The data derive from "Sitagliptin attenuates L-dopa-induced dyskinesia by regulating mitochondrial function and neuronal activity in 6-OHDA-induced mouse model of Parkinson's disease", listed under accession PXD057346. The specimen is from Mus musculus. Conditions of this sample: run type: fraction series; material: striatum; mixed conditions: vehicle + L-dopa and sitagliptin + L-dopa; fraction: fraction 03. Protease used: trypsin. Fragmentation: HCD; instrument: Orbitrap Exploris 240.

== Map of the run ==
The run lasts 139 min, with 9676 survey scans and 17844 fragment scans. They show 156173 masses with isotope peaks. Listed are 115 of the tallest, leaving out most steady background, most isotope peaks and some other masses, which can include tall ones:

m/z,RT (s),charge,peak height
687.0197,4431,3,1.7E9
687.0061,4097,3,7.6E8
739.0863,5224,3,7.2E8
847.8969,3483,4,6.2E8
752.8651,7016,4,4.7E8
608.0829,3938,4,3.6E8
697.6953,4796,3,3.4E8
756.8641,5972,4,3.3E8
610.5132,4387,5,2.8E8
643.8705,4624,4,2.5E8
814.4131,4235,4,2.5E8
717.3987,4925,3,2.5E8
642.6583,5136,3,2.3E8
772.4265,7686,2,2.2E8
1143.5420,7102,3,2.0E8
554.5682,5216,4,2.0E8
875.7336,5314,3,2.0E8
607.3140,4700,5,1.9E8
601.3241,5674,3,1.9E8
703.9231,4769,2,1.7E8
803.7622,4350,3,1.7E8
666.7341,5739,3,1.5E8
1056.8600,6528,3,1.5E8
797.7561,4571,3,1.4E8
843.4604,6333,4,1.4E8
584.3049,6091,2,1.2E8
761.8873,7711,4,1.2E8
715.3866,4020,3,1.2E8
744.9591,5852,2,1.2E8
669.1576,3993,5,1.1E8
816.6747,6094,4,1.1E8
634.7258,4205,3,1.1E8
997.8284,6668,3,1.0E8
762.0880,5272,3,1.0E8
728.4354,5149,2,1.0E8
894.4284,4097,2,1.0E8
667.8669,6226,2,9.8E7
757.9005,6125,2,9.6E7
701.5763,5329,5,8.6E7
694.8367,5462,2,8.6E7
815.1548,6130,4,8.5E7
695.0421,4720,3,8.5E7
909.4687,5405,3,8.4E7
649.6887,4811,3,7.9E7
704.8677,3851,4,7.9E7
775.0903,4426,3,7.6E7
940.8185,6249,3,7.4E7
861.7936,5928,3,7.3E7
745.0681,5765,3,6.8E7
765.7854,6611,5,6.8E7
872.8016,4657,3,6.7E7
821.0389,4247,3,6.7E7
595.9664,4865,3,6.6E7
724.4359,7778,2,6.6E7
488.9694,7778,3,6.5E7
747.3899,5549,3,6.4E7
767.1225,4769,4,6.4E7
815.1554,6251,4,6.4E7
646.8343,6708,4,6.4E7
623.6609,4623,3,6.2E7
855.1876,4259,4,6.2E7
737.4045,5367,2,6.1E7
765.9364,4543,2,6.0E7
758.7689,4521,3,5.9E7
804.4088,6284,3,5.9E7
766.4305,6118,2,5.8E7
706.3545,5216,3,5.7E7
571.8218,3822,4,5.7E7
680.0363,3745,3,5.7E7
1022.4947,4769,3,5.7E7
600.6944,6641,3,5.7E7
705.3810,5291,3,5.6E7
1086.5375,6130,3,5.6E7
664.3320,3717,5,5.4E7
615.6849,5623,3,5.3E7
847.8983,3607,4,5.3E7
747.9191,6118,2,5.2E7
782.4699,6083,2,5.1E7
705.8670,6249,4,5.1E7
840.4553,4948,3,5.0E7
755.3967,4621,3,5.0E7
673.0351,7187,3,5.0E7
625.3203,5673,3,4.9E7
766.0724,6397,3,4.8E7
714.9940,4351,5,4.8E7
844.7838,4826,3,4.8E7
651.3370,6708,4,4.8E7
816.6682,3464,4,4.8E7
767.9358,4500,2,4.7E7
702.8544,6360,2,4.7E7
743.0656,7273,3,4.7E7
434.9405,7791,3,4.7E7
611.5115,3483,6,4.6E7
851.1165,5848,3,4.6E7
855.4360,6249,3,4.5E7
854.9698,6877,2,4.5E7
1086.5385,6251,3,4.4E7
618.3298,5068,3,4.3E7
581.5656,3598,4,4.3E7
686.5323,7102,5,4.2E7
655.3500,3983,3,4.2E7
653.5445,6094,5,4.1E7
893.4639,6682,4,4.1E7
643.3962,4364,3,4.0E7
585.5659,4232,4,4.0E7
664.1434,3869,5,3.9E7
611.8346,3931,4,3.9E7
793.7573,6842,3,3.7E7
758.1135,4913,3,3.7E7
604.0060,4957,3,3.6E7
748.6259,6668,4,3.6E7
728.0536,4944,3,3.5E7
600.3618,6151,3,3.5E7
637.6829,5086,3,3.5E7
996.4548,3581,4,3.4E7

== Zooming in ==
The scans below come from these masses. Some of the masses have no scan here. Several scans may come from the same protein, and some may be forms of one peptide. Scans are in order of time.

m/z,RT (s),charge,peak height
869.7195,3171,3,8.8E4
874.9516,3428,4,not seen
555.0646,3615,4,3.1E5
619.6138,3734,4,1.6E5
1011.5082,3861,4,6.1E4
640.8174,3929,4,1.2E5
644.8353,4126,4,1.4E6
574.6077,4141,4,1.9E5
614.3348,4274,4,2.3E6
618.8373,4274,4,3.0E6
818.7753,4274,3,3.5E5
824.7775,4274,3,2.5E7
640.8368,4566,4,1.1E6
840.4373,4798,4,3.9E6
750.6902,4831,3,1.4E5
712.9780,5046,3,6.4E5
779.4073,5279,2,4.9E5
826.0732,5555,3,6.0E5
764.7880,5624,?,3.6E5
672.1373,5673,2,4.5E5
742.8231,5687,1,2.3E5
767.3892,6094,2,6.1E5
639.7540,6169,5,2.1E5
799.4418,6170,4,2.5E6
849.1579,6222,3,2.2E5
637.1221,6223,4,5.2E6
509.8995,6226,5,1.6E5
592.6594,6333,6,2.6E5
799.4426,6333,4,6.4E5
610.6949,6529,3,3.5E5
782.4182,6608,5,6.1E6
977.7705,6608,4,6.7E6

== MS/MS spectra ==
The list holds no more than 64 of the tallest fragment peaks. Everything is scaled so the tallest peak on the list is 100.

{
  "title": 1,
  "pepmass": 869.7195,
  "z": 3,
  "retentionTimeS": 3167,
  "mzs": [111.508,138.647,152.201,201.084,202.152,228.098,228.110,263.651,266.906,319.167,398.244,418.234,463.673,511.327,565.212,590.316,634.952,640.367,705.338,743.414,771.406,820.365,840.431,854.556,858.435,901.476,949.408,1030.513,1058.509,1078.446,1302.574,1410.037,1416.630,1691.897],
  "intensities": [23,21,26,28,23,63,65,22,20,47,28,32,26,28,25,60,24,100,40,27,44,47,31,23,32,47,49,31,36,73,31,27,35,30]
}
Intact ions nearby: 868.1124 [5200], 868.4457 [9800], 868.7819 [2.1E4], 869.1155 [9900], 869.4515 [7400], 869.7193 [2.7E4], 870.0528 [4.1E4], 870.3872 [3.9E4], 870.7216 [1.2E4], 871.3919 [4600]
Fragment assignments: 319.17: y3 +SGR, 418.23: y4 +V, 590.32: y6 +TA, 705.34: y7 +D, 820.37: y8 +D, 949.41: y9 +E, 1078.45: y10 +E, 398.24: b3 +RQI, 511.33: b4 +L, 640.37: b5 +E, 771.41: b6 +M, 858.44: b7 +S, 1058.51: b9 +AE, 1302.57: b11 +ED, 1416.63: b12 +N, 840.43: b7-18, 743.41: a6, 1030.51: a9, 201.08: int. AE
Peptide: RQILEMSAEEDNLEEDDTAVSGR 0.99
Source protein: Protein bassoon (Bsn, O88737)

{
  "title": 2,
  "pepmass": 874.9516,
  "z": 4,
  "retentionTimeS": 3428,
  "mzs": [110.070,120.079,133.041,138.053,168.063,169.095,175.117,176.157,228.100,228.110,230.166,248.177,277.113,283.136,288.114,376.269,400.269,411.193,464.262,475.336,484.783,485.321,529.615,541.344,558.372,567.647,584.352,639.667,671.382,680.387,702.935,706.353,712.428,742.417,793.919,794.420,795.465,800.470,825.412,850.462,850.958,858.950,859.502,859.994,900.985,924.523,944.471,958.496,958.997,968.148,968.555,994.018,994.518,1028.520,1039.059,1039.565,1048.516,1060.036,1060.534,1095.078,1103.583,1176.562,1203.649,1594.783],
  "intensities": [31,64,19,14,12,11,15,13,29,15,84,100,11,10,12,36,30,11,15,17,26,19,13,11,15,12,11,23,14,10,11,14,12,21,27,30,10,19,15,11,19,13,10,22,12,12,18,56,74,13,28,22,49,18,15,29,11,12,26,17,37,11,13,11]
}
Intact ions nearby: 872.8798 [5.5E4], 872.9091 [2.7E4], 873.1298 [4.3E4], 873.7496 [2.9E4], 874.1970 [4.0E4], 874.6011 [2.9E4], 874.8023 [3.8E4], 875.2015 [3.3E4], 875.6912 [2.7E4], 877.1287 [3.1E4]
Fragment assignments: 376.27: y1 +K[+229.1629], 795.47: y10^2, 859.50: y11^2 +Q, 1039.06: y14^2 +TEE, 400.27: b2 +[+229.1629]-GL, 584.35: b4 +PS, 671.38: b5 +S, 742.42: b6 +A, 944.47: b8 +SD, 230.17: whole tag, 1039.57: y14^2+i
Peptide: [+229.1629]-GLPSSASDM[+15.9949]SLQTEEQWEAGRSGIK[+229.1629]K[+229.1629] via the M+1 peak 0.75; [+229.1629]-GLPSSASDM[+15.9949]SLQ[+0.9840]TEEQWEAGRSGIK[+229.1629]K[+229.1629] 0.10; something else 0.15
Source protein: Protein bassoon (Bsn, O88737)

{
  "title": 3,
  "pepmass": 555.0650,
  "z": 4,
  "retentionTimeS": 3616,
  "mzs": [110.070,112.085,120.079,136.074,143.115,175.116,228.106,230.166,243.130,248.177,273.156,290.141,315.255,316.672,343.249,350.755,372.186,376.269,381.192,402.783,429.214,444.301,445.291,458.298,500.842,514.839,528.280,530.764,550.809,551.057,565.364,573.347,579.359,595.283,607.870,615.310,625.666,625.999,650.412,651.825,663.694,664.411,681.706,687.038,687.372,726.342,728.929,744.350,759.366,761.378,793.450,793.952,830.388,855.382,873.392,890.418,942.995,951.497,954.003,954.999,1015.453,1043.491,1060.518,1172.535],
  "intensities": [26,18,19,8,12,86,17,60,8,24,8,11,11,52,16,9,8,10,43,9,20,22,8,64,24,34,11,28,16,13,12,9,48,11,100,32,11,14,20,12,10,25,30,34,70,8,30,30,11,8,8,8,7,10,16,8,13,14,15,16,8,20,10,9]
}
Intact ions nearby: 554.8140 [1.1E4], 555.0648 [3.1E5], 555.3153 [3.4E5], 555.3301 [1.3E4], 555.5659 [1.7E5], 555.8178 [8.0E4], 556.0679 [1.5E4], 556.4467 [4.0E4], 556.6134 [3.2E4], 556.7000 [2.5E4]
Fragment assignments: 175.12: y1 +R, 290.14: y2 +D, 273.16: y4^2 +VR, 316.67: y5^2 +S, 761.38: y6 +E, 381.19: y6^2, 890.42: y7 +E, 1060.52: y9 +GL, 530.76: y9^2, 595.28: y10^2 +E, 651.83: y11^2 +L, 759.37: y13^2 +SQ, 625.67: y14^3 +K[+229.1629], 343.25: b1 +[+229.1629]-I, 350.76: b2^2 +K[+229.1629], 458.30: b4^2 +SQ, 514.84: b5^2 +L, 579.36: b6^2 +E, 607.87: b7^2 +G, 664.41: b8^2 +L, 728.93: b9^2 +E, 793.45: b10^2 +E, 681.71: b14^3, 429.21: y3-17, 528.28: y4-17, 615.31: y5-17, 744.35: y6-17, 372.19: y6-18^2, 873.39: y7-17, 1043.49: y9-17, 1172.54: y10-17, 315.26: a1, 550.81: p-17^4, 243.13: int. LE, 445.29: int. K[+229.1629]S, 573.35: int. K[+229.1629]SQ, 112.09: imm R-17, 230.17: whole tag, 551.06: p-17^4+i, 626.00: y14^3+i, 793.95: b10^2+i
Peptide: [+229.1629]-IK[+229.1629]SQLEGLEESVRDR 0.99
Source protein: Plexin-B2 (Plxnb2, B2RXS4)

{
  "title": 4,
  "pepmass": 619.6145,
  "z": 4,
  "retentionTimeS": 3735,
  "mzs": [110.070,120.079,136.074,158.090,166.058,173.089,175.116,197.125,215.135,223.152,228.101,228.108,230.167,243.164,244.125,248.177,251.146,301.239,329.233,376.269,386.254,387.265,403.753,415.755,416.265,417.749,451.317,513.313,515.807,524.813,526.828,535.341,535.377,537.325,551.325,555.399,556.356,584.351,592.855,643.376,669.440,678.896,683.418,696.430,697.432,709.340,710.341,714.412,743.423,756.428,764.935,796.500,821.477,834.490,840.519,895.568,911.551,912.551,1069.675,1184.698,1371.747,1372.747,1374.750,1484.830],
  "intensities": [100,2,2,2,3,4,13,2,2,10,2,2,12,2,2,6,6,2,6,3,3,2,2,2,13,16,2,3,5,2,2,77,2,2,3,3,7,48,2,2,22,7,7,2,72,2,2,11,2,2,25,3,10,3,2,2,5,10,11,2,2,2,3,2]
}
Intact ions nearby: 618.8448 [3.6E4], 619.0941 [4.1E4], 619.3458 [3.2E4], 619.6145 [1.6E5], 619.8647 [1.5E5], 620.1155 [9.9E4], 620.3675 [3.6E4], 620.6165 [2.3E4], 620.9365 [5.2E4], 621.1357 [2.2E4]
Fragment assignments: 175.12: y1 +R, 387.27: y3 +IV, 1069.68: y7, 535.34: y7^2, 1184.70: y8 +D, 592.86: y8^2, 643.38: y9^2 +T, 678.90: y10^2 +A, 714.41: y11^2 +A, 764.94: y12^2 +T, 821.48: y13^2 +I, 329.23: b1 +[+229.1629]-V, 416.27: b2 +S, 513.31: b3 +P, 584.35: b4 +A, 697.43: b5 +I, 834.49: b6 +H, 417.75: b6^2, 524.81: b8^2 +IT, 158.09: y1-17, 526.83: y7-17^2, 756.43: y12-17^2, 515.81: b8-18^2, 551.33: b9-18^2, 301.24: a1, 556.36: a4, 669.44: a5, 173.09: int. TA, 197.13: int. IT-18, 215.14: int. IT, 223.15: int. IH-28, 244.13: int. TAA, 251.15: int. IH, 683.42: int. PK[+229.1629]VE, 796.50: int. PK[+229.1629]VEI, 895.57: int. PK[+229.1629]VEIV, 110.07: imm H, 230.17: whole tag
Peptide: [+229.1629]-VSPAIHITAATDPK[+229.1629]VEIVR 0.99
Source protein: Protein bassoon (Bsn, O88737)

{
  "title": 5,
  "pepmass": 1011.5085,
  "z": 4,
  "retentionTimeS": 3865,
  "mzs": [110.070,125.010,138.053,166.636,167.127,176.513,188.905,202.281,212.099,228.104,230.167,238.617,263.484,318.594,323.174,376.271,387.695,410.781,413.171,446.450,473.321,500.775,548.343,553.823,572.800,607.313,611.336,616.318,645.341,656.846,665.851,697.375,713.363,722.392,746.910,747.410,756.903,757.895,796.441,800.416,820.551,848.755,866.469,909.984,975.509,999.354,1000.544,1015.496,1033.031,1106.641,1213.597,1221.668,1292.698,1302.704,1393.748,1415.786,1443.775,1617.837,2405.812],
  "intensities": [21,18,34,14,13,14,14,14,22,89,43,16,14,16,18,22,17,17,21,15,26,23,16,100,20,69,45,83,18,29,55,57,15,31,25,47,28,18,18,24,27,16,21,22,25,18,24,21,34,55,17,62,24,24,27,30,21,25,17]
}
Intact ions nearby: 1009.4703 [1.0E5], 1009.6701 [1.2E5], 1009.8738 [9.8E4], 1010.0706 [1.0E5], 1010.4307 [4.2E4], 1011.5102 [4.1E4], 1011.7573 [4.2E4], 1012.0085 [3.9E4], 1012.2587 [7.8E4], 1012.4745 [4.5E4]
Fragment assignments: 376.27: y1 +K[+229.1629], 820.55: y3 +SK[+229.1629], 410.78: y3^2, 1106.64: y6 +GND, 553.82: y6^2, 1221.67: y7 +N[+0.9840], 611.34: y7^2, 1292.70: y8 +A, 1393.75: y9 +T, 697.38: y9^2, 746.91: y10^2 +V, 796.44: y11^2 +V, 1213.60: y19^2, 645.34: b4, 323.17: b4^2, 387.70: b5^2 +E, 1000.54: b7 +LL, 500.78: b7^2, 572.80: b9^2 +SG, 616.32: b10^2 +S, 665.85: b11^2 +V, 1443.78: b12 +L, 722.39: b12^2, 1617.84: b14 +SS, 1015.50: b18^2, 607.31: b10-18^2, 656.85: b11-18^2, 756.90: b13-18^2, 800.42: b14-18^2, 1415.79: a12, 212.10: int. PN, 413.17: int. PNSN, 230.17: whole tag
Peptide: [+229.1629]-RGSDELLSGSVLSSPNSNM[+15.9949]SGMVVTAN[+0.9840]GNDSK[+229.1629]K[+229.1629] 0.50; [+229.1629]-RGSDELLSGSVLSSPNSNMSGM[+15.9949]VVTAN[+0.9840]GNDSK[+229.1629]K[+229.1629] 0.40
Too few site-determining ions to place the modification firmly.
Source protein: Polypyrimidine tract-binding protein 2 (Ptbp2, Q91Z31)

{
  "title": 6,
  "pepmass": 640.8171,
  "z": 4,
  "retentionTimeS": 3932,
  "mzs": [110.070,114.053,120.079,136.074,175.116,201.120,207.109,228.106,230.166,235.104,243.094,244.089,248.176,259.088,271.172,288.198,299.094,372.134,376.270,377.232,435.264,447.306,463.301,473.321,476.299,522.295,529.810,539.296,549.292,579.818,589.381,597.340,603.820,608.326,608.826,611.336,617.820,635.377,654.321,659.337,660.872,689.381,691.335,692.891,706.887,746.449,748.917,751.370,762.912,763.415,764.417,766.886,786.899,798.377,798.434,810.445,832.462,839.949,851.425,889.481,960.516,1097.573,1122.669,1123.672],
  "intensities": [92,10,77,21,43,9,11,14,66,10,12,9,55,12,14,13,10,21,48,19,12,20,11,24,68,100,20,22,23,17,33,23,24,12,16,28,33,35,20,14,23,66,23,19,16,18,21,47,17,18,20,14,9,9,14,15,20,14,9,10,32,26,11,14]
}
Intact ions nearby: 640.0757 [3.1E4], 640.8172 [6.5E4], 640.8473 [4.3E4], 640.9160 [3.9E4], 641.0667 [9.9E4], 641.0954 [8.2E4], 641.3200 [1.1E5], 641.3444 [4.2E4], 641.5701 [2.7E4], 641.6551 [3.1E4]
Fragment assignments: 175.12: y1 +R, 288.20: y2 +I, 435.26: y3 +F, 522.30: y4 +S, 635.38: y5 +I, 764.42: y6 +E, 377.23: b1 +[+229.1629]-F, 476.30: b2 +V, 589.38: b3 +L, 832.46: b5 +QD, 889.48: b6 +G, 960.52: b7 +A, 1097.57: b8 +H, 549.29: b8^2, 617.82: b9^2 +H, 691.34: b10^2 +M[+15.9949], 798.38: b12^2 +VD, 271.17: y2-17, 201.12: int. IS, 207.11: int. SF-28, 235.10: int. SF, 244.09: int. QD, 110.07: imm H, 120.08: imm F, 230.17: whole tag
Peptide: [+229.1629]-FVLQDGAHHM[+15.9949]VDSNEISFIR 0.99
Source protein: Elongation factor G, mitochondrial (Gfm1, Q8K0D5)

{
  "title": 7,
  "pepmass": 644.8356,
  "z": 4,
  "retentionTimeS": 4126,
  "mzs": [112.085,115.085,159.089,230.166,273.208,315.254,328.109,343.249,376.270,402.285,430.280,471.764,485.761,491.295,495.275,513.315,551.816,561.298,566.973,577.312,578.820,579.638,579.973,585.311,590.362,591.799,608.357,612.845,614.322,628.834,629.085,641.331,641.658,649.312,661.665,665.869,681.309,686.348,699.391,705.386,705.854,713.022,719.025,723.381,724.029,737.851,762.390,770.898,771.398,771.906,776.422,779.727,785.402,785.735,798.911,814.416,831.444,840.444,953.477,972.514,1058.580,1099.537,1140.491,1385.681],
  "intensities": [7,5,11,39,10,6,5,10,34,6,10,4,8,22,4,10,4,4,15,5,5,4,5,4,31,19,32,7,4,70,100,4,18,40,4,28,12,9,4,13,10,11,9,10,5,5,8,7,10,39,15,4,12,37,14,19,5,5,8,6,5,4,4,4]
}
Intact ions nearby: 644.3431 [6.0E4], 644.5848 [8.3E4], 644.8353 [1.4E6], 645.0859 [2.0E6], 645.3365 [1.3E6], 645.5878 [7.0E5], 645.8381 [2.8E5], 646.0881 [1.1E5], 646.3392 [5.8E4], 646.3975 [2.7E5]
Fragment assignments: 376.27: y1 +K[+229.1629], 491.30: y2 +D, 590.36: y3 +V, 705.39: y4 +D, 776.42: y5 +A, 495.28: y7^2 +GR, 551.82: y8^2 +I, 608.36: y9^2 +L, 665.87: y10^2 +D, 723.38: y11^2 +D, 771.91: y12^2 +P, 566.97: y13^3 +R, 343.25: b1 +[+229.1629]-L, 430.28: b2 +S, 577.31: b3 +M[+15.9949], 681.31: b9^2, 737.85: b10^2 +L, 972.51: y7-17, 513.32: b3-64, 699.39: b4-64, 814.42: b5-64, 315.25: a1, 402.29: a2, 628.83: p-64^4, 328.11: int. PDD, 112.09: imm R-17, 159.09: imm W, 230.17: whole tag, 629.09: p-64^4+i
Peptide: [+229.1629]-LSM[+15.9949]WDRPDDLIGRADVDK[+229.1629] 0.99
Source protein: Transcription elongation regulator 1 (Tcerg1, Q8CGF7)

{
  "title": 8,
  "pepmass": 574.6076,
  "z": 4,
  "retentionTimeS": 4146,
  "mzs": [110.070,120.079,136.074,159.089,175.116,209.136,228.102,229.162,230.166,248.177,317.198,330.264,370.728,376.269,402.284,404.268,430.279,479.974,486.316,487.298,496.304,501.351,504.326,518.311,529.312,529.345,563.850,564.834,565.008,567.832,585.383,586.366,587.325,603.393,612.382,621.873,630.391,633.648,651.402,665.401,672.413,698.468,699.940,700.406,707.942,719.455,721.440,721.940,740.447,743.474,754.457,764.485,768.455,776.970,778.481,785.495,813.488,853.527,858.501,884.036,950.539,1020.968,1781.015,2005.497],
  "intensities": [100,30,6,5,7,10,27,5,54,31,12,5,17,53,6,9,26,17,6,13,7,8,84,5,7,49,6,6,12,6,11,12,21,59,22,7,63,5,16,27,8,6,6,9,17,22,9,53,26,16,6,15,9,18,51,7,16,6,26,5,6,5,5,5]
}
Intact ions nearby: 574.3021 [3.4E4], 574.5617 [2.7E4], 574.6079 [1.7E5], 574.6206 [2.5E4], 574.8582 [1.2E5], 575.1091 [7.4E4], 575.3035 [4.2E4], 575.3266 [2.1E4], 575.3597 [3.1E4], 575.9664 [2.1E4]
Fragment assignments: 376.27: y1 +K[+229.1629], 504.33: y2 +Q, 603.39: y3 +V, 740.45: y4 +H, 370.73: y4^2, 853.53: y5 +I, 719.46: y9^2, 479.97: y9^3, 776.97: y10^2 +D, 518.31: y10^3, 884.04: y12^2 +TL, 317.20: b1 +[+229.1629]-S, 430.28: b2 +L, 529.35: b3 +V, 630.39: b4 +T, 743.47: b5 +L, 858.50: b6 +D, 665.40: b9^2 +GGK[+229.1629], 721.94: b10^2 +L, 778.48: b11^2 +I, 565.01: b12^3 +H, 486.32: y2-18, 487.30: y2-17, 585.38: y3-18, 586.37: y3-17, 768.46: y10-17^2, 612.38: b4-18, 402.28: a2, 501.35: a3, 587.33: int. DGGK[+229.1629], 110.07: imm H, 230.17: whole tag
Peptide: [+229.1629]-SLVTLDGGK[+229.1629]LIHVQK[+229.1629] 0.99
Source protein: Fatty acid-binding protein, heart (Fabp3, P11404)

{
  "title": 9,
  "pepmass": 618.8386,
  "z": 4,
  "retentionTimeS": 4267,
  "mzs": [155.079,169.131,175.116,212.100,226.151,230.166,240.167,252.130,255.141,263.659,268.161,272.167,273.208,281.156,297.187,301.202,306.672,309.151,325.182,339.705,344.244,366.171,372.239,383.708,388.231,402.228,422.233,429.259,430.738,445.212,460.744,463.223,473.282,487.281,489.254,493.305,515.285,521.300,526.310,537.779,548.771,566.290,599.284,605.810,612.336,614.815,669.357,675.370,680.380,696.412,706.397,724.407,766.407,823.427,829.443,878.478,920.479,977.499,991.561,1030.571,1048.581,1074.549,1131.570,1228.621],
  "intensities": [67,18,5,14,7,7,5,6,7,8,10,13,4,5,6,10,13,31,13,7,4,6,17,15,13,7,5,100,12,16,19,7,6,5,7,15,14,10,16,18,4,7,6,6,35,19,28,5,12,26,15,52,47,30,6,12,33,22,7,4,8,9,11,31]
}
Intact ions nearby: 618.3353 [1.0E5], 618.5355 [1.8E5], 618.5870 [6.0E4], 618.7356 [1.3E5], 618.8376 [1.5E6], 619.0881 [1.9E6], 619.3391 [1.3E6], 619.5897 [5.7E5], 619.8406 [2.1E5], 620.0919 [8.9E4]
Fragment assignments: 175.12: y1 +R, 272.17: y2 +P, 515.29: y5 +GSV, 612.34: y6 +P, 306.67: y6^2, 669.36: y7 +G, 766.41: y8 +P, 383.71: y8^2, 823.43: y9 +G, 920.48: y10 +P, 460.74: y10^2, 977.50: y11 +G, 489.25: y11^2, 1074.55: y12 +P, 537.78: y12^2, 1131.57: y13 +G, 566.29: y13^2, 1228.62: y14 +P, 614.82: y14^2, 301.20: b1 +[+229.1629]-A, 372.24: b2 +A, 429.26: b3 +G, 526.31: b4 +P, 724.41: b6 +PT, 878.48: b8 +PG, 991.56: b9 +L, 1048.58: b10 +G, 255.14: y2-17, 605.81: y14-18^2, 706.40: b6-18, 1030.57: b10-18, 273.21: a1, 344.24: a2, 696.41: a6, 155.08: int. GP, 212.10: int. GPG, 252.13: int. GPP, 268.16: int. PGL, 309.15: int. PGPG, 325.18: int. PGLG, 422.23: int. PGLGP, 463.22: int. PGPGPG, 521.30: int. PGLGPV, 230.17: whole tag
Peptide: [+229.1629]-AAGPPTPGLGPVPGPGPGPGPGSVPR 0.99
Source protein: Protein bassoon (Bsn, O88737)

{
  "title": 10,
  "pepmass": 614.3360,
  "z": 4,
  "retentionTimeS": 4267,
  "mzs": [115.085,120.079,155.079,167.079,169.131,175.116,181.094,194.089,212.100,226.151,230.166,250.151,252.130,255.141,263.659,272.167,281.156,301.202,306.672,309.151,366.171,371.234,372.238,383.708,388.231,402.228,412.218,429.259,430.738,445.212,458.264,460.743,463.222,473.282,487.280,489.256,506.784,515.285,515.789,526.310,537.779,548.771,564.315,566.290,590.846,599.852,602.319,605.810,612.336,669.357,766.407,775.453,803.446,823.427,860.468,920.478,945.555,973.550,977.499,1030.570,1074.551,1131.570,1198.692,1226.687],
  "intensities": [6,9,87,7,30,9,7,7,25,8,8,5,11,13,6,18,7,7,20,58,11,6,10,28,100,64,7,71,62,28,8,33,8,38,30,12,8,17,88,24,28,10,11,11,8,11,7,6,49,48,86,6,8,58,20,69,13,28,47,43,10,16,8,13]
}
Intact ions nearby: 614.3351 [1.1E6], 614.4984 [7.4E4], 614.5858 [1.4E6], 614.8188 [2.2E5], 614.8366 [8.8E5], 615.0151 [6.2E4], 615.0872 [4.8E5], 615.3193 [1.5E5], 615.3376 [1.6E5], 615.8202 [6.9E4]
Compared with scan 9, the neutral mass is about 18.01 Da lighter. Shared peaks include scan 9's y10, y10^2, y11, y11^2, y12, y12^2, y13 and y13^2. Shifted by that mass: scan 9's b8 to 860.47, b9 to 973.55, b10 to 1030.57.
Fragment assignments: 175.12: y1 +R, 272.17: y2 +P, 371.23: y3 +V, 458.26: y4 +S, 515.29: y5 +G, 612.34: y6 +P, 306.67: y6^2, 669.36: y7 +G, 766.41: y8 +P, 383.71: y8^2, 823.43: y9 +G, 412.22: y9^2, 920.48: y10 +P, 460.74: y10^2, 977.50: y11 +G, 489.26: y11^2, 1074.55: y12 +P, 537.78: y12^2, 1131.57: y13 +G, 566.29: y13^2, 301.20: b1 +[+229.1629]-A, 372.24: b2 +A, 429.26: b3 +G, 526.31: b4 +P, 803.45: b7 +PT[-18.0106]P, 860.47: b8 +G, 973.55: b9 +L, 1030.57: b10 +G, 1226.69: b12 +PV, 255.14: y2-17, 605.81: y14-18^2, 775.45: a7, 945.56: a9, 1198.69: a12, 155.08: int. GP, 181.09: int. PT[-18.0106], 212.10: int. GPG, 252.13: int. GPP, 309.15: int. PGPG, 463.22: int. PGPGPG, 230.17: whole tag
Peptide: [+229.1629]-AAGPPT[-18.0106]PGLGPVPGPGPGPGPGSVPR 0.85; something else 0.15
Source protein: Protein bassoon (Bsn, O88737)

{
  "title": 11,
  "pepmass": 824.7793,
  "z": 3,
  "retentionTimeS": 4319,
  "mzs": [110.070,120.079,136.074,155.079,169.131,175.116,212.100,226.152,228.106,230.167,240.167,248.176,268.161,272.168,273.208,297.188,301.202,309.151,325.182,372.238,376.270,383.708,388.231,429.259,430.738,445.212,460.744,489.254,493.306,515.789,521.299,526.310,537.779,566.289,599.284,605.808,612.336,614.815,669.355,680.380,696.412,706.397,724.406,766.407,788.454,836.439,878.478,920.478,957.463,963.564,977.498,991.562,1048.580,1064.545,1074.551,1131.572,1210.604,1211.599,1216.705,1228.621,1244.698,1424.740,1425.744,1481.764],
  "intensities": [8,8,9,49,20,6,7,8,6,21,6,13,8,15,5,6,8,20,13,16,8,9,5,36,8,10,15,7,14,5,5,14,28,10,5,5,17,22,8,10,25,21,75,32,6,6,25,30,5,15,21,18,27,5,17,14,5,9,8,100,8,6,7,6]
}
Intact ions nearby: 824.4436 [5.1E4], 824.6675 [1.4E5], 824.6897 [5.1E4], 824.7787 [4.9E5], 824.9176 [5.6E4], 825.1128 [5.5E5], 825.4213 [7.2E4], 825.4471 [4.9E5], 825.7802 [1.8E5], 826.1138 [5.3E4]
The same neutral mass as scan 9, in a different charge state. The peaks in common include scan 9's y11, y11^2, y12, y12^2, y13, y13^2, y14 and y14^2.
Fragment assignments: 175.12: y1 +R, 272.17: y2 +P, 612.34: y6, 669.36: y7 +G, 766.41: y8 +P, 383.71: y8^2, 920.48: y10 +PG, 460.74: y10^2, 977.50: y11 +G, 489.25: y11^2, 1074.55: y12 +P, 537.78: y12^2, 1131.57: y13 +G, 566.29: y13^2, 1228.62: y14 +P, 614.82: y14^2, 1424.74: y16 +PV, 1481.76: y17 +G, 301.20: b1 +[+229.1629]-A, 372.24: b2 +A, 429.26: b3 +G, 526.31: b4 +P, 724.41: b6 +PT, 878.48: b8 +PG, 991.56: b9 +L, 1048.58: b10 +G, 1244.70: b12 +PV, 1210.60: y14-18, 1211.60: y14-17, 605.81: y14-18^2, 706.40: b6-18, 273.21: a1, 696.41: a6, 963.56: a9, 1216.71: a12, 155.08: int. GP, 212.10: int. GPG, 268.16: int. PGL, 309.15: int. PGPG, 325.18: int. PGLG, 521.30: int. PGLGPV, 230.17: whole tag, 1425.74: y16+i
Peptide: [+229.1629]-AAGPPTPGLGPVPGPGPGPGPGSVPR 0.99
Source protein: Protein bassoon (Bsn, O88737)

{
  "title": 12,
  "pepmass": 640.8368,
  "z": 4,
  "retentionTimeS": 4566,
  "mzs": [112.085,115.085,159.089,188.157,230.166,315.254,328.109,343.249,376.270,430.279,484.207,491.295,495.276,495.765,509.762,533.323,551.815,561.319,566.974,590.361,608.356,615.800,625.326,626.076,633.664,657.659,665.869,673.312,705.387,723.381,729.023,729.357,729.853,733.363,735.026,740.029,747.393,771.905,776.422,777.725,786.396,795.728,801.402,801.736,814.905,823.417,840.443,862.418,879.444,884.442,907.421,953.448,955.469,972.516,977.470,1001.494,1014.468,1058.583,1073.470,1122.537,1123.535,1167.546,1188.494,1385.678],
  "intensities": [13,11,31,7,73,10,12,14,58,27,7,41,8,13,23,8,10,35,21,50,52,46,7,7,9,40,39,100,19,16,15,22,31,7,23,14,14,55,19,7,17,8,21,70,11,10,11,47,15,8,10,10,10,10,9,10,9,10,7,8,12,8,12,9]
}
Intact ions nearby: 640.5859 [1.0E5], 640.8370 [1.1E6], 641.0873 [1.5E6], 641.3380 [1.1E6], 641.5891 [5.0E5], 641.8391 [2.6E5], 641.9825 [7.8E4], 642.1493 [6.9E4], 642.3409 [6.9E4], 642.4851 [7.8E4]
Relative to scan 7, this peptide measures about 16.00 Da lighter. The peaks in common include that scan's y5, y7^2, y8^2, y9^2, y10^2, y11^2, y12^2 and y13^3. Moved by the same mass, divided by the ion's charge: that scan's b3 to 561.32, b9^2 to 673.31, b10^2 to 729.85.
Fragment assignments: 376.27: y1 +K[+229.1629], 491.30: y2 +D, 590.36: y3 +V, 705.39: y4 +D, 776.42: y5 +A, 495.28: y7^2 +GR, 551.82: y8^2 +I, 608.36: y9^2 +L, 665.87: y10^2 +D, 723.38: y11^2 +D, 771.91: y12^2 +P, 566.97: y13^3 +R, 740.03: y17^3, 343.25: b1 +[+229.1629]-L, 430.28: b2 +S, 561.32: b3 +M, 747.39: b4 +W, 862.42: b5 +D, 509.76: b6^2 +R, 615.80: b8^2 +PD, 673.31: b9^2 +D, 729.85: b10^2 +L, 786.40: b11^2 +I, 814.91: b12^2 +G, 657.66: b15^3 +RAD, 729.02: b17^3 +VD, 972.52: y7-17, 1001.49: b6-17, 884.44: b13-17^2, 977.47: b15-17^2, 315.25: a1, 533.32: a3, 328.11: int. PDD, 484.21: int. DRPD, 112.09: imm R-17, 159.09: imm W, 230.17: whole tag, 729.36: b17^3+i
Peptide: [+229.1629]-LSMWDRPDDLIGRADVDK[+229.1629] 0.99
Source protein: Transcription elongation regulator 1 (Tcerg1, Q8CGF7)

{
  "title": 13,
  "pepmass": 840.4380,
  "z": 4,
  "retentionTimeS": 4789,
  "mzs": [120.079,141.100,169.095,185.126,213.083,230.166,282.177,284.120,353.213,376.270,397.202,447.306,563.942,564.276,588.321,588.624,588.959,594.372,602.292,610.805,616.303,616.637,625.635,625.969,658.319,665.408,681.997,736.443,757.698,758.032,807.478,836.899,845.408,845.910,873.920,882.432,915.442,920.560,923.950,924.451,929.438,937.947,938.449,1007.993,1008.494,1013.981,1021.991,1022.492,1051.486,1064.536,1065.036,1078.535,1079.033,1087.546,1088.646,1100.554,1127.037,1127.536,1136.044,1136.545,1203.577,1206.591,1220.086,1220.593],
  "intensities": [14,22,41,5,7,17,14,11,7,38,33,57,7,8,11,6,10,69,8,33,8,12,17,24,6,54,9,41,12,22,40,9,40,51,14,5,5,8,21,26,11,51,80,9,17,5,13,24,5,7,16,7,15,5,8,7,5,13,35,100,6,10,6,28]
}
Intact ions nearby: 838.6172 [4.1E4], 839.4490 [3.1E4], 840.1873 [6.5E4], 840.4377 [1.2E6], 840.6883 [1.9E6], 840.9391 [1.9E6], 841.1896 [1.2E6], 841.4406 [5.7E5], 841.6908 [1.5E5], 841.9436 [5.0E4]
Fragment assignments: 376.27: y1 +K[+229.1629], 447.31: y2 +A, 594.37: y3 +F, 665.41: y4 +A, 736.44: y5 +A, 807.48: y6 +A, 920.56: y7 +I, 1088.65: y9 +PA, 588.32: b3 +[+229.1629]-SRD, 1220.59: b8, 610.81: b8^2, 845.41: b13^2, 563.94: b13^3, 873.92: b14^2 +G, 937.95: b15^2 +Q, 625.64: b15^3, 1021.99: b17^2 +PA, 1078.54: b18^2 +L, 1136.04: b19^2 +D, 757.70: b19^3, 1220.09: b21^2 +PA, 1203.58: b8-17, 602.29: b8-17^2, 836.90: b13-17^2, 929.44: b15-17^2, 1127.04: b19-18^2, 1127.54: b19-17^2, 141.10: int. PA-28, 169.10: int. PA, 185.13: int. AL, 213.08: int. PD, 282.18: int. PAL, 284.12: int. DPA, 353.21: int. PAIA, 397.20: int. PALD, 120.08: imm F, 230.17: whole tag, 564.28: b13^3+i, 625.97: b15^3+i, 758.03: b19^3+i, 845.91: b13^2+i, 938.45: b15^2+i, 1022.49: b17^2+i, 1079.03: b18^2+i
Peptide: [+229.1629]-SRDYTRPDLPSGDGQPALDPAIAAAFAK[+229.1629] 0.99
Source protein: Polypyrimidine tract-binding protein 2 (Ptbp2, Q91Z31)

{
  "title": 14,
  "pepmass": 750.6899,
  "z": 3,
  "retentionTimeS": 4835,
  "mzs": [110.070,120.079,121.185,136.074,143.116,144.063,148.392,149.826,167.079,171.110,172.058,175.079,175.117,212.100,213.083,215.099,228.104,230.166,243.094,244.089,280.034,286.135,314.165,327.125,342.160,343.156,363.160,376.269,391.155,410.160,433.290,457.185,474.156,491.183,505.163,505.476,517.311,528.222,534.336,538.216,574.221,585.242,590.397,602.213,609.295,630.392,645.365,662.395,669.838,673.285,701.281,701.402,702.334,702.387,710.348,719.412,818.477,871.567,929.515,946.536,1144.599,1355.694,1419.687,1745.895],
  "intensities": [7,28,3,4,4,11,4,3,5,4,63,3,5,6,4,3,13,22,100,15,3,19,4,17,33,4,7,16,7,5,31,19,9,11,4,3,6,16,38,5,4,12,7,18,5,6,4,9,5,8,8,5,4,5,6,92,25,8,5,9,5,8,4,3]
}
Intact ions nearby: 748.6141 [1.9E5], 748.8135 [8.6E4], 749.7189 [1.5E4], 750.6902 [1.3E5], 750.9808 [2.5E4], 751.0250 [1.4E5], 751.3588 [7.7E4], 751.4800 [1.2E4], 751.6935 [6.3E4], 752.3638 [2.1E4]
Fragment assignments: nothing assigned
Peptide: unidentified

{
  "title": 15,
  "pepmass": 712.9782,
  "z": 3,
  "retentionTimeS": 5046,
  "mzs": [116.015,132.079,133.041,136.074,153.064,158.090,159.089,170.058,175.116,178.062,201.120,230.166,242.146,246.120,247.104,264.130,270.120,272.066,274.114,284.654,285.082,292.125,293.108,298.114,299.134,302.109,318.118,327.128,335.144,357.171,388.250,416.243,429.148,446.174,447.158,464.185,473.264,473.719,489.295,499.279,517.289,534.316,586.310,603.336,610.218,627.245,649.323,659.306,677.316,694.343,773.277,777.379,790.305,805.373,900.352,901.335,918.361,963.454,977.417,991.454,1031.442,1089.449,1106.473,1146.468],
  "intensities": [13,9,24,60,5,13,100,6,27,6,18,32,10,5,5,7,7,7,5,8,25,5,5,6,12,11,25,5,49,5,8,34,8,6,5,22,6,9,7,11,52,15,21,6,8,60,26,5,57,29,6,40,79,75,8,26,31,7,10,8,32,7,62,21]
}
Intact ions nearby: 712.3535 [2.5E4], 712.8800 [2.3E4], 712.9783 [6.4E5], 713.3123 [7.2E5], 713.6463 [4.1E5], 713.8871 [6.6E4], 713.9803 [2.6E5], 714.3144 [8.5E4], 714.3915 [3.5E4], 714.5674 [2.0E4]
Fragment assignments: 175.12: y1 +R, 335.14: y2 +C[+57.0215], 464.19: y3 +E, 627.25: y4 +Y, 790.31: y5 +Y, 918.36: y6 +Q, 1031.44: y7 +L, 1146.47: y8 +D, 416.24: b1 +[+229.1629]-W, 517.29: b2 +T, 677.32: b3 +C[+57.0215], 805.37: b4 +Q, 991.45: b5 +W, 1106.47: b6 +D, 158.09: y1-17, 318.12: y2-17, 446.17: y3-18, 447.16: y3-17, 610.22: y4-17, 773.28: y5-17, 900.35: y6-18, 901.34: y6-17, 499.28: b2-18, 659.31: b3-18, 1089.45: b6-17, 388.25: a1, 489.30: a2, 649.32: a3, 777.38: a4, 963.45: a5, 242.15: int. LQ, 264.13: int. QY-28, 274.11: int. WD-28, 292.13: int. QY, 293.11: int. YE, 299.13: int. YY-28, 302.11: int. WD, 327.13: int. YY, 357.17: int. DLQ, 133.04: imm C(cam), 136.07: imm Y, 159.09: imm W, 230.17: whole tag
Peptide: [+229.1629]-WTC[+57.0215]QWDLQYYEC[+57.0215]R 0.99
Source protein: Plexin-B2 (Plxnb2, B2RXS4)

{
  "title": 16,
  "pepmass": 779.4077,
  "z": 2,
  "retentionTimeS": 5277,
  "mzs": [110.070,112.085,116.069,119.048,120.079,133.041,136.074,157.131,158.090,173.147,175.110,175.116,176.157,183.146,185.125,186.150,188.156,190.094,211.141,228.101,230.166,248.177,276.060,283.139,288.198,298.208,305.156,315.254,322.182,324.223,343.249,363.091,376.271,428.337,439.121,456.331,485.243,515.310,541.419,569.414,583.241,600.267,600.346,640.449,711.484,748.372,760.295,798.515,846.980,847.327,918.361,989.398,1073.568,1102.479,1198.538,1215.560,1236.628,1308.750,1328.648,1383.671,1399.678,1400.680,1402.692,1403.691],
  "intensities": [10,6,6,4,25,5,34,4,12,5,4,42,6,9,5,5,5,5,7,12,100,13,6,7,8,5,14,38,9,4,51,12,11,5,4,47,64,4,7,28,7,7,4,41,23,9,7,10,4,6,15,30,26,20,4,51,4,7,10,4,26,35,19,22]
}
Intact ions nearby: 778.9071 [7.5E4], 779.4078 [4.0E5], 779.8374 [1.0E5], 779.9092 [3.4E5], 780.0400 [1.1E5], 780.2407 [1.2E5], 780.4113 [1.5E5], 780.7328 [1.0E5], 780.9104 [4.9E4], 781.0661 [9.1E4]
Fragment assignments: 175.12: y1 +R, 322.18: y2 +F, 485.24: y3 +Y, 600.27: y4 +D, 760.30: y5 +C[+57.0215], 847.33: y6 +S, 918.36: y7 +A, 989.40: y8 +A, 1102.48: y9 +L, 1215.56: y10 +L, 343.25: b1 +[+229.1629]-I, 456.33: b2 +L, 569.41: b3 +L, 640.45: b4 +A, 711.48: b5 +A, 798.52: b6 +S, 1073.57: b8 +C[+57.0215]D, 1236.63: b9 +Y, 158.09: y1-17, 305.16: y2-17, 583.24: y4-17, 1198.54: y10-17, 315.25: a1, 428.34: a2, 541.42: a3, 157.13: int. LA-28, 185.13: int. LA, 276.06: int. C[+57.0215]D, 298.21: int. LLA, 363.09: int. SC[+57.0215]D, 439.12: int. C[+57.0215]DY, 112.09: imm R-17, 120.08: imm F, 133.04: imm C(cam), 136.07: imm Y, 230.17: whole tag
Peptide: [+229.1629]-ILLAASC[+57.0215]DYFR 0.99
Source protein: Kelch-like protein 22 (Klhl22, Q99JN2)

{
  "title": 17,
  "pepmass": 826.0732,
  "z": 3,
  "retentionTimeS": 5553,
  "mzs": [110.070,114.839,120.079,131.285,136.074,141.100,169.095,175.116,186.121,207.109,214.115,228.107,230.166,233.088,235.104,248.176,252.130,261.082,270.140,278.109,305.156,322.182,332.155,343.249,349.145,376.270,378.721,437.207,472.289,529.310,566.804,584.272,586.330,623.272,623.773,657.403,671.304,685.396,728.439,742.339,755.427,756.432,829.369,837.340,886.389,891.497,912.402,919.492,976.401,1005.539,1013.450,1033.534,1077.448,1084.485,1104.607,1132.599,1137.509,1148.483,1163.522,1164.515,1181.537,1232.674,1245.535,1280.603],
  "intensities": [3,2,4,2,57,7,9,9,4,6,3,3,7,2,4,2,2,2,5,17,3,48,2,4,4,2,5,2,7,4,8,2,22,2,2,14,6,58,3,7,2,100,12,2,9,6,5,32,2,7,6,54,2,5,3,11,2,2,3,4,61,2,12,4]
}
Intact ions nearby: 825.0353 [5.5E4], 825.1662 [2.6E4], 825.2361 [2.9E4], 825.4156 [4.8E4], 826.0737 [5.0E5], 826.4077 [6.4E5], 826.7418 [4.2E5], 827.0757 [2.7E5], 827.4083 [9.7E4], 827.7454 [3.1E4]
Fragment assignments: 175.12: y1 +R, 322.18: y2 +F, 437.21: y3 +D, 584.27: y4 +F, 671.30: y5 +S, 742.34: y6 +A, 829.37: y7 +S, 976.40: y8 +M[+15.9949], 1077.45: y9 +T, 1148.48: y10 +A, 1245.54: y11 +P, 623.27: y11^2, 343.25: b1 +[+229.1629]-L, 472.29: b2 +E, 529.31: b3 +G, 586.33: b4 +G, 685.40: b5 +V, 756.43: b6 +A, 919.49: b7 +Y, 1033.53: b8 +N, 1132.60: b9 +V, 305.16: y2-17, 912.40: y8-64, 1013.45: y9-64, 1084.49: y10-64, 1181.54: y11-64, 1280.60: y12-64, 657.40: a5, 728.44: a6, 891.50: a7, 1005.54: a8, 1104.61: a9, 141.10: int. PA-28, 169.10: int. PA, 186.12: int. NV-28, 207.11: int. AY-28, 214.12: int. NV, 235.10: int. AY, 252.13: int. PAT-18, 270.14: int. PAT, 278.11: int. YN, 349.15: int. AYN, 120.08: imm F, 136.07: imm Y, 230.17: whole tag, 623.77: y11^2+i
Peptide: [+229.1629]-LEGGVAYNVVPATM[+15.9949]SASFDFR 0.99
Source protein: N-acyl-aliphatic-L-amino acid amidohydrolase (Acy1, A0A0R4J050)

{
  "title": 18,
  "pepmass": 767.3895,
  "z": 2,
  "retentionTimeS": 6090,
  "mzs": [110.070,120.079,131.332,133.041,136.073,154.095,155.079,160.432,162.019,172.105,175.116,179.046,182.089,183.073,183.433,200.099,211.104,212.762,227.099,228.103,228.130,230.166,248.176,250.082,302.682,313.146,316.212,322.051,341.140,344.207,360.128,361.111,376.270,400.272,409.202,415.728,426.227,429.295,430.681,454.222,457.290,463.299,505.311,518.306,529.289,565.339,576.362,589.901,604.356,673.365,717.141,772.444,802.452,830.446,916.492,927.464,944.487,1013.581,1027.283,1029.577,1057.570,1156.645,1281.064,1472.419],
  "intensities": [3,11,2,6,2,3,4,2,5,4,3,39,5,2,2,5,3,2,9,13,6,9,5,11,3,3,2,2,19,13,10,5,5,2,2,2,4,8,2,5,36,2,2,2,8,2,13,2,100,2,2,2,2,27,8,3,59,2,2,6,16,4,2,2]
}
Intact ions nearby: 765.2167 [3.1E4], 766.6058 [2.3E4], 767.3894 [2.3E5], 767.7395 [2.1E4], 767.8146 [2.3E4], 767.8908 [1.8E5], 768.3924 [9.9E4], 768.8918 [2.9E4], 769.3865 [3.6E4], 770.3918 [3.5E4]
Fragment assignments: 179.05: y1 +C[+57.0215], 250.08: y2 +A, 344.21: b1 +[+229.1629]-N, 457.29: b2 +L, 604.36: b3 +F, 830.45: b5 +PE, 944.49: b6 +N, 1057.57: b7 +L, 1156.65: b8 +V, 360.13: y3-18, 361.11: y3-17, 927.46: b6-17, 316.21: a1, 429.30: a2, 576.36: a3, 802.45: a5, 916.49: a6, 1029.58: a7, 172.11: int. QA-28, 200.10: int. QA, 227.10: int. PE, 228.13: int. NL, 341.14: int. PEN, 454.22: int. PENL, 120.08: imm F, 133.04: imm C(cam), 230.17: whole tag
Peptide: [+229.1629]-NLFPENLVQAC[+57.0215] 0.99
Source protein: Excitatory amino acid transporter 2 (Slc1a2, P43006)

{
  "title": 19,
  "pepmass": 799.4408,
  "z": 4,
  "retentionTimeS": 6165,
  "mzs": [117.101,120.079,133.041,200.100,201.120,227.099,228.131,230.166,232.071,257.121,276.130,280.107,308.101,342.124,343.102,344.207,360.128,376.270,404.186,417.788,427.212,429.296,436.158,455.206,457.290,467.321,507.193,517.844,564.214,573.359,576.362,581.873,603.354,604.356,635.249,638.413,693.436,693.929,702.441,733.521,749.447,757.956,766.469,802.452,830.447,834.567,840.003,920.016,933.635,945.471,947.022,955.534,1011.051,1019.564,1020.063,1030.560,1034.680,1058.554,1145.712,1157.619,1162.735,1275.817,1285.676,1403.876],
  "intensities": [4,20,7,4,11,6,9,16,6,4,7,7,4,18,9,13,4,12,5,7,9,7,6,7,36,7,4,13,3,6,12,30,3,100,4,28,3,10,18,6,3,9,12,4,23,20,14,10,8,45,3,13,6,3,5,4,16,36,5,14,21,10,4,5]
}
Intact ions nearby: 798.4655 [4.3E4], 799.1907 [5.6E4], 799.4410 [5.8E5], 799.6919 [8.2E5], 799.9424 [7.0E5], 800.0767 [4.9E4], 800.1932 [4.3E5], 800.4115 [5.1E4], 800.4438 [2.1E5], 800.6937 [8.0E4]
Compared with scan 18, the neutral mass is about 1660.97 Da heavier. Recurring here: that scan's b1, b2, b3 and b5.
Fragment assignments: 376.27: y1 +K[+229.1629], 733.52: y2 +K[+229.1629], 834.57: y3 +T, 417.79: y3^2, 933.64: y4 +V, 467.32: y4^2, 1034.68: y5 +T, 517.84: y5^2, 1162.74: y6 +Q, 581.87: y6^2, 1275.82: y7 +I, 638.41: y7^2, 1403.88: y8 +Q, 702.44: y8^2, 766.47: y9^2 +Q, 840.00: y10^2 +F, 920.02: y11^2 +C[+57.0215], 955.53: y12^2 +A, 1019.56: y13^2 +Q, 344.21: b1 +[+229.1629]-N, 457.29: b2 +L, 604.36: b3 +F, 830.45: b5 +PE, 945.47: b6 +N[+0.9840], 1058.55: b7 +L, 1157.62: b8 +V, 1285.68: b9 +Q, 1145.71: y6-17, 573.36: y6-17^2, 693.44: y8-18^2, 693.93: y8-17^2, 757.96: y9-17^2, 947.02: y12-17^2, 1011.05: y13-17^2, 429.30: a2, 576.36: a3, 802.45: a5, 1030.56: a7, 200.10: int. QA, 201.12: int. TV, 227.10: int. PE, 228.13: int. VQ, 232.07: int. AC[+57.0215], 257.12: int. QQ, 276.13: int. FQ, 280.11: int. C[+57.0215]F-28, 308.10: int. C[+57.0215]F, 342.12: int. PEN[+0.9840], 360.13: int. QAC[+57.0215], 404.19: int. FQQ, 436.16: int. C[+57.0215]FQ, 455.21: int. PEN[+0.9840]L, 507.19: int. QAC[+57.0215]F, 564.21: int. C[+57.0215]FQQ, 120.08: imm F, 133.04: imm C(cam), 230.17: whole tag, 1020.06: y13^2+i
Peptide: [+229.1629]-NLFPEN[+0.9840]LVQAC[+57.0215]FQQIQTVTK[+229.1629]K[+229.1629] 0.99
Source protein: Excitatory amino acid transporter 2 (Slc1a2, P43006)

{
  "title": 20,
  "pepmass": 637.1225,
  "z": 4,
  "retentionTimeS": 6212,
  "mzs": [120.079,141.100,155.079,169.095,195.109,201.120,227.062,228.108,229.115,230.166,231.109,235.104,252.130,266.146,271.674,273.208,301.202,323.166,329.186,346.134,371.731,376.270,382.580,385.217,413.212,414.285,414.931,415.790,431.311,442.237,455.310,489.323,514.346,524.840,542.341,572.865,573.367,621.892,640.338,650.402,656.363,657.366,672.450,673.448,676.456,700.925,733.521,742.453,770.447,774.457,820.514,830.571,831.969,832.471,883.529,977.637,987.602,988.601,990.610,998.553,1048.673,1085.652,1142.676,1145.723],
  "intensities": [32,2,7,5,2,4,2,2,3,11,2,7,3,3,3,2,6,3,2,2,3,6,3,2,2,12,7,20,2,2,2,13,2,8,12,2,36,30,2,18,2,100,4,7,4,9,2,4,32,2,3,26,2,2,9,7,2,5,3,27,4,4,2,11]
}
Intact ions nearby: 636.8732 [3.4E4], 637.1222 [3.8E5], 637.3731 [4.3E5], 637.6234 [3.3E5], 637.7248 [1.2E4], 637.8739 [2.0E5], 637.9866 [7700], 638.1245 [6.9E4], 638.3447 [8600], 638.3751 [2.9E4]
Fragment assignments: 376.27: y1 +K[+229.1629], 733.52: y2 +K[+229.1629], 830.57: y3 +P, 415.79: y3^2, 977.64: y4 +F, 489.32: y4^2, 1048.67: y5 +A, 524.84: y5^2, 1145.72: y6 +P, 573.37: y6^2, 382.58: y6^3, 621.89: y7^2 +P, 414.93: y7^3, 650.40: y8^2 +G, 700.93: y9^2 +T, 774.46: y10^2 +F, 831.97: y11^2 +D, 301.20: b1 +[+229.1629]-A, 414.29: b2 +L, 542.34: b3 +Q, 657.37: b4 +D, 770.45: b5 +I, 883.53: b6 +L, 998.55: b7 +D, 640.34: b4-17, 273.21: a1, 514.35: a3, 742.45: a5, 141.10: int. PA-28, 155.08: int. GP, 169.10: int. PA, 195.11: int. PP, 201.12: int. DI-28, 229.12: int. DI, 252.13: int. GPP, 266.15: int. PPA, 323.17: int. GPPA, 413.21: int. PPAF, 455.31: int. PK[+229.1629], 120.08: imm F, 230.17: whole tag, 832.47: y11^2+i
Peptide: [+229.1629]-ALQDILDFTGPPAFPK[+229.1629]K[+229.1629] 0.99
Source protein: MAP7 domain-containing protein 2 (Map7d2, A2AG50)

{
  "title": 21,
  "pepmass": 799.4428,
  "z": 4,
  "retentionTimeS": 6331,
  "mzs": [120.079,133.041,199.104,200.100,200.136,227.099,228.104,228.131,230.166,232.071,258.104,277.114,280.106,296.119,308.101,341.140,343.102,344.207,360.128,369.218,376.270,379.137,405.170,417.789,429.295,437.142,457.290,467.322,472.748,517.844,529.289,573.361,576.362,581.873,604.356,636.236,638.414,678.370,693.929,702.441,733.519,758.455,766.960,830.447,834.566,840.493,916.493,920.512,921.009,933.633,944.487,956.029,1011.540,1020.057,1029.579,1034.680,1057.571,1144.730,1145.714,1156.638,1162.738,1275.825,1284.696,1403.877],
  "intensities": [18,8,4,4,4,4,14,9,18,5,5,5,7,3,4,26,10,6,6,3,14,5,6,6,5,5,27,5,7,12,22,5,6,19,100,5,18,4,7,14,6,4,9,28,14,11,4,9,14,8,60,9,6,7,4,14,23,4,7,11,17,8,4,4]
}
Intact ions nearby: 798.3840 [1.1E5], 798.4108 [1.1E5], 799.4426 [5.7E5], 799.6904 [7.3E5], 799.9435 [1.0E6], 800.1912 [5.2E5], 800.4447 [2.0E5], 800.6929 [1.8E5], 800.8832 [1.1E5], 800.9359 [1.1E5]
Same precursor as scan 19, but 3 min later. A modification may sit on another residue here, which would move the fragments between the two sites. Recurring here: scan 19's y5, y5^2, y6, y6^2, y7, y7^2, y8 and y8^2.
Fragment assignments: 376.27: y1 +K[+229.1629], 733.52: y2 +K[+229.1629], 834.57: y3 +T, 417.79: y3^2, 933.63: y4 +V, 467.32: y4^2, 1034.68: y5 +T, 517.84: y5^2, 1162.74: y6 +Q, 581.87: y6^2, 1275.83: y7 +I, 638.41: y7^2, 1403.88: y8 +Q, 702.44: y8^2, 766.96: y9^2 +Q[+0.9840], 840.49: y10^2 +F, 920.51: y11^2 +C[+57.0215], 956.03: y12^2 +A, 1020.06: y13^2 +Q, 344.21: b1 +[+229.1629]-N, 457.29: b2 +L, 604.36: b3 +F, 830.45: b5 +PE, 944.49: b6 +N, 1057.57: b7 +L, 1156.64: b8 +V, 1284.70: b9 +Q, 1144.73: y6-18, 1145.71: y6-17, 573.36: y6-17^2, 693.93: y8-17^2, 758.46: y9-17^2, 1011.54: y13-17^2, 429.30: a2, 576.36: a3, 916.49: a6, 1029.58: a7, 199.10: int. PE-28, 200.10: int. QA, 200.14: int. NL-28, 227.10: int. PE, 228.13: int. NL, 232.07: int. AC[+57.0215], 258.10: int. Q[+0.9840]Q, 277.11: int. FQ[+0.9840], 280.11: int. C[+57.0215]F-28, 308.10: int. C[+57.0215]F, 341.14: int. PEN, 360.13: int. QAC[+57.0215], 379.14: int. AC[+57.0215]F, 405.17: int. FQ[+0.9840]Q, 437.14: int. C[+57.0215]FQ[+0.9840], 120.08: imm F, 133.04: imm C(cam), 230.17: whole tag, 921.01: y11^2+i
Peptide: [+229.1629]-NLFPENLVQAC[+57.0215]FQ[+0.9840]QIQTVTK[+229.1629]K[+229.1629] 0.95
Source protein: Excitatory amino acid transporter 2 (Slc1a2, P43006)

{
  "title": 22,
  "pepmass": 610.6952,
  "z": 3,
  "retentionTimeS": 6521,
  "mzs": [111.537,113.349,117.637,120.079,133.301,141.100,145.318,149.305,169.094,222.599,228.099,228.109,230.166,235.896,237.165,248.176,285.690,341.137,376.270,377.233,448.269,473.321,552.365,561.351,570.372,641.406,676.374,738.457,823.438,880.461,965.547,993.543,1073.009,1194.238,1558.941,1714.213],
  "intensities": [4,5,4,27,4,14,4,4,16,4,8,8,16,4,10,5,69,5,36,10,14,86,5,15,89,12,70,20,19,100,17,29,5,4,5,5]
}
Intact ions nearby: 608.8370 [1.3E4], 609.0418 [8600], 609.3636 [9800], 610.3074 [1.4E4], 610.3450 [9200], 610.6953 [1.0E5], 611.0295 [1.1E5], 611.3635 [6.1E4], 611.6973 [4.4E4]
Fragment assignments: 376.27: y1 +K[+229.1629], 473.32: y2 +P, 237.17: y2^2, 570.37: y3 +P, 285.69: y3^2, 641.41: y4 +A, 738.46: y5 +P, 377.23: b1 +[+229.1629]-F, 448.27: b2 +A, 561.35: b3 +L, 676.37: b4 +D, 823.44: b5 +F, 880.46: b6 +G, 993.54: b7 +L, 552.37: y3-18, 965.55: a7, 141.10: int. PA-28, 169.09: int. PA, 120.08: imm F, 230.17: whole tag
Peptide: [+229.1629]-FALDFGLVPAPPK[+229.1629] 0.99
Source protein: Trans-L-3-hydroxyproline dehydratase (L3hypdh, Q9CXA2)

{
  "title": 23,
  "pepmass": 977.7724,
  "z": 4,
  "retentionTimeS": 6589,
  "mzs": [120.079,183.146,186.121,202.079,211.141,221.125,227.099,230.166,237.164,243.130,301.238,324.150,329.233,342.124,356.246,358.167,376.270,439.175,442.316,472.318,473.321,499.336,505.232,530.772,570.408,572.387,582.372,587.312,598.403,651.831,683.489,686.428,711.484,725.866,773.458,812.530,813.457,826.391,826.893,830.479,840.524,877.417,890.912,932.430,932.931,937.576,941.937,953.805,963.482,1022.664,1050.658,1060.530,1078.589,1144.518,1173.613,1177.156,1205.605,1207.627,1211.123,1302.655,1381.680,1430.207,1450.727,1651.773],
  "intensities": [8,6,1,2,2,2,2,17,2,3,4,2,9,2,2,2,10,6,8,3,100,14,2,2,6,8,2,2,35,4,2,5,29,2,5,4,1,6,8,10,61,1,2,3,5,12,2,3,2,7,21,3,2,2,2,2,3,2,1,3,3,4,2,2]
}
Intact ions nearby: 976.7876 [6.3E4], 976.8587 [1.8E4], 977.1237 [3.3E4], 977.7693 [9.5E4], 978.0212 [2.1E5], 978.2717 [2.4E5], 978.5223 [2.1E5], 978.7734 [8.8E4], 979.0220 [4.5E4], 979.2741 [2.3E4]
Fragment assignments: 376.27: y1 +K[+229.1629], 473.32: y2 +P, 237.16: y2^2, 572.39: y3 +V, 686.43: y4 +N, 773.46: y5 +S, 830.48: y6 +G, 1078.59: y8 +TF, 1207.63: y9 +E, 329.23: b1 +[+229.1629]-V, 442.32: b2 +I, 499.34: b3 +G, 598.40: b4 +V, 711.48: b5 +L, 840.52: b6 +E, 937.58: b7 +P, 1050.66: b8 +L, 813.46: y6-17, 301.24: a1, 570.41: a4, 683.49: a5, 812.53: a6, 1022.66: a8, 183.15: int. PL-28, 202.08: int. SN, 211.14: int. PL, 227.10: int. EP, 243.13: int. LE, 324.15: int. PPE, 342.12: int. PED, 358.17: int. GSNV, 439.18: int. PPED, 963.48: int. PEDYTK[+229.1629], 120.08: imm F, 230.17: whole tag
Peptide: [+229.1629]-VIGVLEPLPPEDYTK[+229.1629]LEFSDETFGSNVPK[+229.1629] 0.99
Source protein: Elongation factor G, mitochondrial (Gfm1, Q8K0D5)

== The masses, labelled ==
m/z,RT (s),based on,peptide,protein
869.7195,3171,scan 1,RQILEMSAEEDNLEEDDTAVSGR,Bsn
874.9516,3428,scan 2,[+229.1629]-GLPSSASDM[+15.9949]SLQTEEQWEAGRSGIK[+229.1629]K[+229.1629] via the M+1 peak (modification uncertain),Bsn
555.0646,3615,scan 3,[+229.1629]-IK[+229.1629]SQLEGLEESVRDR,Plxnb2
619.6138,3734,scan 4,[+229.1629]-VSPAIHITAATDPK[+229.1629]VEIVR,Bsn
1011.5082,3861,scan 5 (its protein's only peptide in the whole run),[+229.1629]-RGSDELLSGSVLSSPNSNM[+15.9949]SGMVVTAN[+0.9840]GNDSK[+229.1629]K[+229.1629] (site uncertain),Ptbp2 (rests on one peptide)
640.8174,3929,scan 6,[+229.1629]-FVLQDGAHHM[+15.9949]VDSNEISFIR,Gfm1
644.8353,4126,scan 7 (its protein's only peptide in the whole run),[+229.1629]-LSM[+15.9949]WDRPDDLIGRADVDK[+229.1629],Tcerg1 (rests on one peptide)
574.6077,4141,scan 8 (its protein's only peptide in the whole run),[+229.1629]-SLVTLDGGK[+229.1629]LIHVQK[+229.1629],Fabp3 (rests on one peptide)
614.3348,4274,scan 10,[+229.1629]-AAGPPT[-18.0106]PGLGPVPGPGPGPGPGSVPR,Bsn
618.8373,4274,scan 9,[+229.1629]-AAGPPTPGLGPVPGPGPGPGPGSVPR,Bsn
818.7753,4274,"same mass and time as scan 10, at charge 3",[+229.1629]-AAGPPT[-18.0106]PGLGPVPGPGPGPGPGSVPR,Bsn
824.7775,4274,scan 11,[+229.1629]-AAGPPTPGLGPVPGPGPGPGPGSVPR,Bsn
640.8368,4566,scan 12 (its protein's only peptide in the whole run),[+229.1629]-LSMWDRPDDLIGRADVDK[+229.1629],Tcerg1 (rests on one peptide)
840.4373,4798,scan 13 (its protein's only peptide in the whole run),[+229.1629]-SRDYTRPDLPSGDGQPALDPAIAAAFAK[+229.1629],Ptbp2 (rests on one peptide)
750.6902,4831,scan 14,unknown,-
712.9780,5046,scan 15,[+229.1629]-WTC[+57.0215]QWDLQYYEC[+57.0215]R,Plxnb2
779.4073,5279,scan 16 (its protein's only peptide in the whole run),[+229.1629]-ILLAASC[+57.0215]DYFR,Klhl22 (rests on one peptide)
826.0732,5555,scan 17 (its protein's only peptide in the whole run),[+229.1629]-LEGGVAYNVVPATM[+15.9949]SASFDFR,Acy1 (rests on one peptide)
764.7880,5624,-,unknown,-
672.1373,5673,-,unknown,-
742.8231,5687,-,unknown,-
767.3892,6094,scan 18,[+229.1629]-NLFPENLVQAC[+57.0215],Slc1a2
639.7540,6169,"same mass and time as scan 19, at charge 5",[+229.1629]-NLFPEN[+0.9840]LVQAC[+57.0215]FQQIQTVTK[+229.1629]K[+229.1629],Slc1a2
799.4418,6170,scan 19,[+229.1629]-NLFPEN[+0.9840]LVQAC[+57.0215]FQQIQTVTK[+229.1629]K[+229.1629],Slc1a2
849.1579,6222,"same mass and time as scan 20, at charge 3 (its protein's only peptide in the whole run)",[+229.1629]-ALQDILDFTGPPAFPK[+229.1629]K[+229.1629],Map7d2 (rests on one peptide)
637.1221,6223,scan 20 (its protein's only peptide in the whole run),[+229.1629]-ALQDILDFTGPPAFPK[+229.1629]K[+229.1629],Map7d2 (rests on one peptide)
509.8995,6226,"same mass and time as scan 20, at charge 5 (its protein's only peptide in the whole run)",[+229.1629]-ALQDILDFTGPPAFPK[+229.1629]K[+229.1629],Map7d2 (rests on one peptide)
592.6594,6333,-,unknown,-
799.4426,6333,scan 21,[+229.1629]-NLFPENLVQAC[+57.0215]FQ[+0.9840]QIQTVTK[+229.1629]K[+229.1629],Slc1a2
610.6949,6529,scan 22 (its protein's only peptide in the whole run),[+229.1629]-FALDFGLVPAPPK[+229.1629],L3hypdh (rests on one peptide)
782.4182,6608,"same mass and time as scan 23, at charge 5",[+229.1629]-VIGVLEPLPPEDYTK[+229.1629]LEFSDETFGSNVPK[+229.1629],Gfm1
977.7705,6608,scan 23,[+229.1629]-VIGVLEPLPPEDYTK[+229.1629]LEFSDETFGSNVPK[+229.1629],Gfm1

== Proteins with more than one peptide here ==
- Scans 1, 2, 4, 9, 10 and 11: 4 peptides of Protein bassoon (Bsn, O88737). These scans cover residues 50-75, 859-881, 2538-2563 and 2693-2711 of its 3942 residues.
- Scans 3 and 15: 2 peptides of Plexin-B2 (Plxnb2, B2RXS4). These scans cover residues 637-649 and 1238-1252 of its 1842 residues.
- Scans 5 and 13: 2 peptides of Polypyrimidine tract-binding protein 2 (Ptbp2, Q91Z31). These scans cover residues 14-46 and 269-296 of its 531 residues.
- Scans 6 and 23: 2 peptides of Elongation factor G, mitochondrial (Gfm1, Q8K0D5). These scans cover residues 552-580 and 609-628 of its 751 residues.
- Scans 18, 19 and 21: 2 peptides of Excitatory amino acid transporter 2 (Slc1a2, P43006). These scans cover residues 174-194 of its 572 residues.